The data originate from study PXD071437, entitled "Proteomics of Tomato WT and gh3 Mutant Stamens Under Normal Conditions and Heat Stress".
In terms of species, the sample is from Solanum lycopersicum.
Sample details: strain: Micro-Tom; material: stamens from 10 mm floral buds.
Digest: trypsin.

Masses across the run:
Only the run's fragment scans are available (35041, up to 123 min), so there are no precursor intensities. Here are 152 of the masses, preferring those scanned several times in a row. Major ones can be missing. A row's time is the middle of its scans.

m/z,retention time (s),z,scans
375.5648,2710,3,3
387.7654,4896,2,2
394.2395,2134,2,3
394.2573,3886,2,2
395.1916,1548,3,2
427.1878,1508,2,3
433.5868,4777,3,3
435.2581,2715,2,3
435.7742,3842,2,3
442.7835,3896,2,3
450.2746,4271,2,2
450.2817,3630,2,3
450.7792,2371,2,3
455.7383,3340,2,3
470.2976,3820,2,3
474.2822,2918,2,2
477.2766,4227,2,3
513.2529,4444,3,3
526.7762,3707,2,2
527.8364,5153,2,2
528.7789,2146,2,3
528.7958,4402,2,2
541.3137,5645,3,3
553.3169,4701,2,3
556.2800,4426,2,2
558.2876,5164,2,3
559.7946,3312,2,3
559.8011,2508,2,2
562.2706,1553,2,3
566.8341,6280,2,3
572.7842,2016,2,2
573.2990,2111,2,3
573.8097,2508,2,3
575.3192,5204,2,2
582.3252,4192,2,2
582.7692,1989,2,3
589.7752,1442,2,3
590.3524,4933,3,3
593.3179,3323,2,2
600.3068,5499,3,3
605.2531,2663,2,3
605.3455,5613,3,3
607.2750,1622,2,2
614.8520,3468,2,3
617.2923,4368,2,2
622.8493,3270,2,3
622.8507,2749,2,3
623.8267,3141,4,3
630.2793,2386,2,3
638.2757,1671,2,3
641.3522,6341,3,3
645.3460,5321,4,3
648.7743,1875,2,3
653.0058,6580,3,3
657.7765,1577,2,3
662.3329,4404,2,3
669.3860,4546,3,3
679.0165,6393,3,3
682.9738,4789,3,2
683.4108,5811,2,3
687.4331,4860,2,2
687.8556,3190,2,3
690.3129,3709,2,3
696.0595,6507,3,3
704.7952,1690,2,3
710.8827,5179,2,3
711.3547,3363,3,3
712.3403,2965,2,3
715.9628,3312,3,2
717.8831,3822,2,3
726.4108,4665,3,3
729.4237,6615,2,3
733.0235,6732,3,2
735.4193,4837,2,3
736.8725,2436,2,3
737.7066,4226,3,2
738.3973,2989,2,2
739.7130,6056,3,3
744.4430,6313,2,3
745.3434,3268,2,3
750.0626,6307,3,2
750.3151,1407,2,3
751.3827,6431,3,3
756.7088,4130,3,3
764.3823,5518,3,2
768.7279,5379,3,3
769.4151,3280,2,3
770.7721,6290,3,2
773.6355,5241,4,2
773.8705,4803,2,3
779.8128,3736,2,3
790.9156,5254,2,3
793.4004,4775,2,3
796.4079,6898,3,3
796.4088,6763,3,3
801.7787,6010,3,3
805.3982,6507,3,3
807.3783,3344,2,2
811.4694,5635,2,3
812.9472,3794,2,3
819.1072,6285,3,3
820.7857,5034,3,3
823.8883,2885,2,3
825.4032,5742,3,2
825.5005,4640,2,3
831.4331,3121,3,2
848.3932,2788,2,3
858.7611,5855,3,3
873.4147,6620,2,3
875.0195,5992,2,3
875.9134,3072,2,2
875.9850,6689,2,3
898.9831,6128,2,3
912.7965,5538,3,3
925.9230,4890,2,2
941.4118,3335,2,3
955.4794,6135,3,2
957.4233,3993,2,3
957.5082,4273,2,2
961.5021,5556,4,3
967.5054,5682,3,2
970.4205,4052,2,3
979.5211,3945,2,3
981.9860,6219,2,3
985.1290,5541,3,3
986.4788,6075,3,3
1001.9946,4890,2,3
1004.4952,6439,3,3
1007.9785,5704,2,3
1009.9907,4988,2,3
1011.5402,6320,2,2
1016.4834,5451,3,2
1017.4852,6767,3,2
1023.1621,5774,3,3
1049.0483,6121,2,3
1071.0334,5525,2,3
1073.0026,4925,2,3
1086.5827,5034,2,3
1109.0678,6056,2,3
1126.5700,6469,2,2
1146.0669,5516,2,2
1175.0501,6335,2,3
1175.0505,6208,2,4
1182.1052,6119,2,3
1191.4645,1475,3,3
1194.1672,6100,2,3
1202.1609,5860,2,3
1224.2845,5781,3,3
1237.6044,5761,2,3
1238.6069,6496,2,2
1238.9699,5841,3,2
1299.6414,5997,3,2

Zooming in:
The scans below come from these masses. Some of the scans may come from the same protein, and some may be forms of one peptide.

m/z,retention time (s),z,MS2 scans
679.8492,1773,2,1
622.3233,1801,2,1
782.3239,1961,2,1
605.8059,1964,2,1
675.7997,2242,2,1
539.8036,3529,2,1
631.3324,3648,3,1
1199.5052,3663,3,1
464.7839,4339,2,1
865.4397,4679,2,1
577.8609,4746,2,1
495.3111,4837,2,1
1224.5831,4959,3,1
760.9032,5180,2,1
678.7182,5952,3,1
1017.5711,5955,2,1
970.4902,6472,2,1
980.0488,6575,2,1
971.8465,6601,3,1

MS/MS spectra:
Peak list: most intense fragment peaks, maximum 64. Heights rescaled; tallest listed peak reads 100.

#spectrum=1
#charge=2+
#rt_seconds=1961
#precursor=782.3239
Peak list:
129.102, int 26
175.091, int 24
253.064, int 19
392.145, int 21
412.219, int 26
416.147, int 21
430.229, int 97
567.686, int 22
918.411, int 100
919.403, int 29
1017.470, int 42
Fragment ions:
y1-H2O 129.102
a2 175.091
y4-H2O 412.219
y4 430.229
y8 918.411
y9 1017.470
Best candidate: MADNDVEEETPADK [tentative]

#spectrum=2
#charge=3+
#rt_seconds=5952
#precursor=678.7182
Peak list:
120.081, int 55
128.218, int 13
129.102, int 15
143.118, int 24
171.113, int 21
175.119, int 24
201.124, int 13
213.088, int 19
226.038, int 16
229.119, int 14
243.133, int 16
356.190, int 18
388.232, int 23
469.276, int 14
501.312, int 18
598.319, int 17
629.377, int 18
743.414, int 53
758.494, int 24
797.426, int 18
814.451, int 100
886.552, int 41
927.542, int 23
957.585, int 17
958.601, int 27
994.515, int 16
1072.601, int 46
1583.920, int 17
Fragment ions:
int(GL-CO) 143.118
int(GL) 171.113
y1 175.119
int(DL-CO) 201.124
int(PD) 213.088
int(DL) 229.119
int(IE) 243.133
b4 356.190
y3 388.232
b5 469.276
y4 501.312
b6 598.319
y5 629.377
y6 743.414
y7-NH3 797.426
y7 814.451
y8 927.542
b10 994.515
Best candidate: AGLNIEIAPDLIANQLNVR [firm]

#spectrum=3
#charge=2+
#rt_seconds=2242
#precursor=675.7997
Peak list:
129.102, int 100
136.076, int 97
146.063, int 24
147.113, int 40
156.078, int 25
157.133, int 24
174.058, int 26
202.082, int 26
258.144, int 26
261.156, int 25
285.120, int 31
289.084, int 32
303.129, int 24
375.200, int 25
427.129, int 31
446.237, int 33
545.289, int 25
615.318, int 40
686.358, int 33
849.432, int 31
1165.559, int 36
Fragment ions:
y1-H2O 129.102
a1 146.063
y1 147.113
b1 174.058
y2 261.156
b2 289.084
y3 375.200
y4 446.237
Best candidate: (ac)-MDSSASNAVANNK [good]

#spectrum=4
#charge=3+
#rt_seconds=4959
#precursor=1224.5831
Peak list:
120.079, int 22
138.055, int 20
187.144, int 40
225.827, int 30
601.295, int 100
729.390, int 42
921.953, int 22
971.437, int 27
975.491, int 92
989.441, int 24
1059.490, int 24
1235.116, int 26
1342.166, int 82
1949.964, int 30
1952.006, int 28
Fragment ions:
imm F 120.079
a2 187.144
y5 601.295
y6 729.390
b9-H2O 971.437
y17 2+ 975.491
b9 989.441
y25 2+ 1342.166
y17 1949.964
Best candidate: TLESEDTNVGSAAVNSFPSEESQAFVFVKPEEAR [tentative]

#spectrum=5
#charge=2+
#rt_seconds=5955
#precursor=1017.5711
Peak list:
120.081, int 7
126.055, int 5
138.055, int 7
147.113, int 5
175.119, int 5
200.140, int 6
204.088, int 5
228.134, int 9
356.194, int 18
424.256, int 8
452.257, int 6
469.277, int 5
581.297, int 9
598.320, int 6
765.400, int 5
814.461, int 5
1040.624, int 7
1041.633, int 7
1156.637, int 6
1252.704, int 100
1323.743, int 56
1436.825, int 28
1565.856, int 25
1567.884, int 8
Same neutral mass as scan 2, in a different charge state and at about the same time. Shared peaks include that scan's b4, b5, b6, y1 and y7.
Fragment ions:
y1 175.119
int(LN-CO) 200.140
int(LN) 228.134
b4 356.194
b5 469.277
b6-NH3 581.297
b6 598.320
y7 814.461
y9 1040.624
y9 isotope 1041.633
y11 1252.704
y12 1323.743
y13 1436.825
y14 1565.856
Best candidate: AGLNIEIAPDLIANQLNVR [good]

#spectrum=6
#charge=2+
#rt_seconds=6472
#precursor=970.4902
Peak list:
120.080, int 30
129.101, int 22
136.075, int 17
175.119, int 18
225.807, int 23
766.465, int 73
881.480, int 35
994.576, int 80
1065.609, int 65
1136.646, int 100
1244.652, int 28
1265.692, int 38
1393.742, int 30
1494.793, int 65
Fragment ions:
imm F 120.080
y1 175.119
y6 766.465
y7 881.480
y8 994.576
y9 1065.609
y10 1136.646
y11 1265.692
y12 1393.742
y13 1494.793
Best candidate: TGSEATQEAALDALFFLR [firm]

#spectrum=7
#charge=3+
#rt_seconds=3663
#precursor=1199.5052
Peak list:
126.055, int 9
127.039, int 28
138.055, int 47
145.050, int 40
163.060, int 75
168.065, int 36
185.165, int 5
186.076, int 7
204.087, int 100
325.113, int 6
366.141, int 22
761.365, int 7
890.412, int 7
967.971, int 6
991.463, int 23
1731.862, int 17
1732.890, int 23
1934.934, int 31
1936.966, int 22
Fragment ions: nothing assigned
Best candidate: unassigned

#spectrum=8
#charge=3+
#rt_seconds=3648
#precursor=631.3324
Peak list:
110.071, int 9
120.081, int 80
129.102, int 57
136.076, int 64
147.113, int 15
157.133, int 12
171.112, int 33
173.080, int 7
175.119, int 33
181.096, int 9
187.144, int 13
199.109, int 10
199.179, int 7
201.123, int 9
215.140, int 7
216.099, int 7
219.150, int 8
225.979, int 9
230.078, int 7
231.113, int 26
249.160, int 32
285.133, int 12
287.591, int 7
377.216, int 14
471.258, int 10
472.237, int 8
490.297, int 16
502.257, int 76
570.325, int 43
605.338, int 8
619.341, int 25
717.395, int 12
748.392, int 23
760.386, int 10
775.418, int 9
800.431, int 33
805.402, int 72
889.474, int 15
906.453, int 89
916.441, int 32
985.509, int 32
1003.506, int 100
Fragment ions:
imm F 120.081
int(PT-CO) 171.112
y1 175.119
int(PT-H2O) 181.096
int(IT-CO) 187.144
int(PT) 199.109
int(IT) 215.140
int(ND) 230.078
y3 377.216
b4 471.258
y4 490.297
y9 2+ 502.257
b5 570.325
y5 619.341
b6 717.395
y6 748.392
b7-H2O 800.431
y7 805.402
b8 889.474
y8 906.453
y9 1003.506
Best candidate: KNDIVFTAPTGEEITTR [firm]

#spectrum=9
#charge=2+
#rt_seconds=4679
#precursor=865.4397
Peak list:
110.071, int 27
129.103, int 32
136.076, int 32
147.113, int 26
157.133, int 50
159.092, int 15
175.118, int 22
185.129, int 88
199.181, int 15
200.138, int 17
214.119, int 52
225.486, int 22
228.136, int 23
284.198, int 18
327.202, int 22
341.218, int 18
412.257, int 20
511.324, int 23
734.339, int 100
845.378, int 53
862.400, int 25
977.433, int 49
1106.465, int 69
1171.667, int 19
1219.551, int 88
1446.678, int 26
Fragment ions:
y1-H2O 129.103
y1 147.113
a2 157.133
b2 185.129
int(NL-CO) 200.138
int(VN) 214.119
int(NL) 228.136
b3 284.198
int(LVN) 327.202
int(NLL) 341.218
b5 511.324
y6 734.339
y7-NH3 845.378
y7 862.400
y8 977.433
y9 1106.465
y10 1219.551
y12 1446.678
Best candidate: ALVNLLEDQPTEEMK [firm]

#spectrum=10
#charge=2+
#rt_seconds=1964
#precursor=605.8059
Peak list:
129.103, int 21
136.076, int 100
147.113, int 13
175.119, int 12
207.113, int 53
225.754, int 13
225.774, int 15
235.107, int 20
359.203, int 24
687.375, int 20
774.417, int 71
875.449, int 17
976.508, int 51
Fragment ions:
imm Y 136.076
y1 175.119
a2 207.113
b2 235.107
y3 359.203
y6 687.375
y7 774.417
y8 875.449
y9 976.508
Best candidate: YATTSSQLPSR [firm]

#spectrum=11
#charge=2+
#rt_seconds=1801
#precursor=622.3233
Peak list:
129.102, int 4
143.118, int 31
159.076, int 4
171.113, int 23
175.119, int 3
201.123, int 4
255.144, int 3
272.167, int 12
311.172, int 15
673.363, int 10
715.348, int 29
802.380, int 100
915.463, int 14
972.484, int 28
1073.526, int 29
Fragment ions:
a2 143.118
int(TG) 159.076
b2 171.113
y1 175.119
int(VT) 201.123
y2-NH3 255.144
b4-H2O 311.172
y7 715.348
y8 802.380
y9 915.463
b11 972.484
y11 1073.526
Best candidate: AVTGISGNNSAPR [firm]

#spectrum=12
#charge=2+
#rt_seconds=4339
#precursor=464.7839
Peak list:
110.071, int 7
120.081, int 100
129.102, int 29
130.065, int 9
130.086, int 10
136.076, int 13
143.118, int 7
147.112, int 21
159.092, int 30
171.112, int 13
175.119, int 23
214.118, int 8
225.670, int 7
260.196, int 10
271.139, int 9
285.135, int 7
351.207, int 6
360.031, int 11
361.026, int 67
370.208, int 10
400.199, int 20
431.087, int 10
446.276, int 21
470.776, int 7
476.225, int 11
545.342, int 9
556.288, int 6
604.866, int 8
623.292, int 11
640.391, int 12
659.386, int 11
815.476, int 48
Fragment ions:
y1-H2O 129.102
y1-NH3 130.086
a2 143.118
y1 147.112
imm W 159.092
b2 171.112
y2 260.196
int(GVN) 271.139
int(GVNV) 370.208
int(NVW) 400.199
y3 446.276
y4 545.342
y5 659.386
y7 815.476
Best candidate: LGVNVWLK [firm]

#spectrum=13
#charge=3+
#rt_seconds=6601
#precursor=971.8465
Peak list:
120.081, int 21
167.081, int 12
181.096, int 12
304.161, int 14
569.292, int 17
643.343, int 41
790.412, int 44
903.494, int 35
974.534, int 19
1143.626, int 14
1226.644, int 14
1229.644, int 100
Fragment ions:
imm F 120.081
y2 304.161
b6 569.292
y5 643.343
y6 790.412
y7 903.494
y8 974.534
b12 1226.644
y11 1229.644
Best candidate: LGDPSVTVEQVTPTIFPSAALFPLEER [good]

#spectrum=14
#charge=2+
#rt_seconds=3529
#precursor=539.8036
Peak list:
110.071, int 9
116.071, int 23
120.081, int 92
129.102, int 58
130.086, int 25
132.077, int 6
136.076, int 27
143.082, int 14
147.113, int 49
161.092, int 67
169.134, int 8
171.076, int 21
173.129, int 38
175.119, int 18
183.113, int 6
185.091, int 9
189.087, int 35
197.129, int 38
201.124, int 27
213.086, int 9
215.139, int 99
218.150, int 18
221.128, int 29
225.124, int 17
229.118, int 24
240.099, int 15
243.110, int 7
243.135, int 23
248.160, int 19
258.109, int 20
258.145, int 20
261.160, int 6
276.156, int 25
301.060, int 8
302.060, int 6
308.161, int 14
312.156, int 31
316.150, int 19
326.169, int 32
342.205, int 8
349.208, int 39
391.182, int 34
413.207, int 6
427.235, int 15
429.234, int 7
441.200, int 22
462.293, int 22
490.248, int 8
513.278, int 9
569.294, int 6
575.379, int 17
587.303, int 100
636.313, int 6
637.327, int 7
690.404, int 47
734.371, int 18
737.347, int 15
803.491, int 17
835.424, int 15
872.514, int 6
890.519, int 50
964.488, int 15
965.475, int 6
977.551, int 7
Fragment ions:
y1-H2O 129.102
y1-NH3 130.086
y1 147.113
a2 161.092
b2-H2O 171.076
b2 189.087
y2 248.160
b3-H2O 258.109
int(SLD) 316.150
int(LDI) 342.205
y3 349.208
int(SLDI) 429.234
y4 462.293
y5 575.379
y6 690.404
y7 803.491
y8-H2O 872.514
y8 890.519
y9 977.551
Best candidate: TSSLDILTTK [firm]

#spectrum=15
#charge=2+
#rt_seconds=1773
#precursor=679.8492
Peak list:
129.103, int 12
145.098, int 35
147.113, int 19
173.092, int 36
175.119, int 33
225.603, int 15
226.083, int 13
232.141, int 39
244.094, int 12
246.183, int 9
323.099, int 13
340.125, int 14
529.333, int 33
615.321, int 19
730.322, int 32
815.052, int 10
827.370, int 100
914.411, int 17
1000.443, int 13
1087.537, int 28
Fragment ions:
y1-H2O 129.103
a2 145.098
y1 147.113
b2 173.092
y2 246.183
y5 529.333
y10 1087.537
Best candidate: TAVSNDQNPSVVK [good]

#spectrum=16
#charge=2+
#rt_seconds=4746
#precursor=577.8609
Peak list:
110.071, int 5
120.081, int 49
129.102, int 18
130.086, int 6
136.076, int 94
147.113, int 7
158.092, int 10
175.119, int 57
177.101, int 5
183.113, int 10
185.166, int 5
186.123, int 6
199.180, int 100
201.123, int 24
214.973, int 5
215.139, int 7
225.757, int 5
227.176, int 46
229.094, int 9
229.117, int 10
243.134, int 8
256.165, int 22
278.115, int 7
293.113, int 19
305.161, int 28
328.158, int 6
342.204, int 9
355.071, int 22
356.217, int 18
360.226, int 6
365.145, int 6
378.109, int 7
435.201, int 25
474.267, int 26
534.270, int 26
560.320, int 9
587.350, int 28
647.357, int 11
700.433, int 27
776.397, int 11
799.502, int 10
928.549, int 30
Fragment ions:
y1-H2O 129.102
y1-NH3 130.086
y1 147.113
a2 199.180
b2 227.176
y6-NH3 2+ 342.204
b3 356.217
y3 360.226
y4 474.267
y5 587.350
y6 700.433
y7 799.502
y8 928.549
Best candidate: LLEVLLNNVK [firm]

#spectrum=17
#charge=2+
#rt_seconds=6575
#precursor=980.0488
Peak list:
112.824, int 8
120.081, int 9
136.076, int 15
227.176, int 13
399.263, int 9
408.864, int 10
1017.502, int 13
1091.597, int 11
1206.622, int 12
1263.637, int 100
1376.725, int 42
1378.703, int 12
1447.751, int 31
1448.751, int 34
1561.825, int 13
Fragment ions:
imm F 120.081
b2 227.176
b4 399.263
y9 1091.597
y10 1206.622
y11 1263.637
y12 1376.725
y13 1447.751
y13 isotope 1448.751
Best candidate: LLATLALGDLFQNETLAR [good]

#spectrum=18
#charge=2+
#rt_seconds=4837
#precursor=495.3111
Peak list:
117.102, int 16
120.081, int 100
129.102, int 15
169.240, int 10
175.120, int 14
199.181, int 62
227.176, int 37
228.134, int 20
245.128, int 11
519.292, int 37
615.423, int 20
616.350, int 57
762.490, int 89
Fragment ions:
imm F 120.081
y1 175.120
int(LL-CO) 199.181
int(LL) 227.176
b2 228.134
y5 615.423
y6 762.490
Best candidate: VQFLLLTR [fair]

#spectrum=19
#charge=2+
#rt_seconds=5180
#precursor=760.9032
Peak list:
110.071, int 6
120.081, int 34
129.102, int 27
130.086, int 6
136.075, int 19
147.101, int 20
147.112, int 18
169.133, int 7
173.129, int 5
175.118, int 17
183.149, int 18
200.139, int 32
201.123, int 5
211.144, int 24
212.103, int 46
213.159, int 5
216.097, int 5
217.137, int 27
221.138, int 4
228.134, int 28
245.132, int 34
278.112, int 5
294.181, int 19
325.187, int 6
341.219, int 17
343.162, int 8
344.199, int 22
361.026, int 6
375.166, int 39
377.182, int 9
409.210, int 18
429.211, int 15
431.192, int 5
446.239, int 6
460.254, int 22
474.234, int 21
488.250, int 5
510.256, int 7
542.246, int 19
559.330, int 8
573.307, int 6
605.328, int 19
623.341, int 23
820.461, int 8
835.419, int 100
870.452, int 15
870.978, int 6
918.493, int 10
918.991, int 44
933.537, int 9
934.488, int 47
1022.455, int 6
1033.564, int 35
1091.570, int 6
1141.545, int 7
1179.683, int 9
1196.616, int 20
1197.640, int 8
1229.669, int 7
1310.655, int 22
Fragment ions:
imm F 120.081
y1-H2O 129.102
y1-NH3 130.086
imm Y 136.075
y1 147.112
a2 183.149
b2 211.144
int(PN) 212.103
int(NY) 278.112
y2 294.181
b3 325.187
int(PNY) 375.166
int(NYV) 377.182
y3 409.210
a4 460.254
int(PNYV) 474.234
b4 488.250
y4 510.256
int(PDLTD) 542.246
int(PNYVV) 573.307
y5-H2O 605.328
y5 623.341
y7 835.419
y8 934.488
y9 1033.564
y10 1196.616
y11 1310.655
Best candidate: LPNYVVPDLTDFK [firm]

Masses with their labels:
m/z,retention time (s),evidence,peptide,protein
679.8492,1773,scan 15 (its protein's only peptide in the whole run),TAVSNDQNPSVVK,Calmodulin-binding domain-containing protein (A0A3Q7F947) (rests on one peptide)
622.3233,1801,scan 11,AVTGISGNNSAPR,CCR4-NOT transcription complex subunit 10 (A0A3Q7I0T0)
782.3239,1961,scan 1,MADNDVEEETPADK (uncertain),"MBD domain-containing protein (A0A3Q7J3M9), if the peptide is right"
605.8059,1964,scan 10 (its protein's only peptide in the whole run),YATTSSQLPSR,Isocitrate lyase (A0A3Q7GND4) (rests on one peptide)
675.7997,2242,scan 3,(ac)-MDSSASNAVANNK,CCR4-NOT transcription complex subunit 10 (A0A3Q7I0T0)
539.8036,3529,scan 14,TSSLDILTTK,Uncharacterized protein (A0A3Q7G8M0)
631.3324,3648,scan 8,KNDIVFTAPTGEEITTR,MBD domain-containing protein (A0A3Q7J3M9)
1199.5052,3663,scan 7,unassigned,-
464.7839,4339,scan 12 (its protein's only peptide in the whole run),LGVNVWLK,TD1 (rests on one peptide)
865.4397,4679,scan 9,ALVNLLEDQPTEEMK,C2 domain-containing protein (A0A3Q7G5W3)
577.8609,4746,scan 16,LLEVLLNNVK,C2 domain-containing protein (A0A3Q7G5W3)
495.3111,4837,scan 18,VQFLLLTR (uncertain),"CCR4-NOT transcription complex subunit 10 (A0A3Q7I0T0), if the peptide is right"
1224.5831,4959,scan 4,TLESEDTNVGSAAVNSFPSEESQAFVFVKPEEAR (uncertain),"CCR4-NOT transcription complex subunit 10 (A0A3Q7I0T0), if the peptide is right"
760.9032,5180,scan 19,LPNYVVPDLTDFK,Uncharacterized protein (A0A3Q7G8M0)
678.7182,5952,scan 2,AGLNIEIAPDLIANQLNVR,PDZ domain-containing protein (A0A3Q7FLG3)
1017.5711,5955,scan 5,AGLNIEIAPDLIANQLNVR,PDZ domain-containing protein (A0A3Q7FLG3)
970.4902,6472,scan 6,TGSEATQEAALDALFFLR,C2 domain-containing protein (A0A3Q7G5W3)
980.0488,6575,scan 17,LLATLALGDLFQNETLAR,C2 domain-containing protein (A0A3Q7G5W3)
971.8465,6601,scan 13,LGDPSVTVEQVTPTIFPSAALFPLEER,PDZ domain-containing protein (A0A3Q7FLG3)

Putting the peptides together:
- Scans 2, 5 and 13: 2 peptides of PDZ domain-containing protein (LOC101267480, A0A3Q7FLG3). These scans cover residues 109-135 and 362-380 of its 465 residues.
- Scans 3 and 11: 2 peptides of CCR4-NOT transcription complex subunit 10 (LOC101266237, A0A3Q7I0T0). These scans cover residues 1-13 and 121-133 of its 857 residues. Scans 4 and 18 may belong here too.
- Scans 6, 9, 16 and 17: 4 peptides of C2 domain-containing protein (A0A3Q7G5W3). These scans cover residues 1382-1391, 1421-1438, 1448-1462 and 1583-1600 of its 1774 residues.
- Scans 14 and 19: 2 peptides of Uncharacterized protein (LOC101264817, A0A3Q7G8M0). These scans cover residues 18-27 and 58-70 of its 94 residues.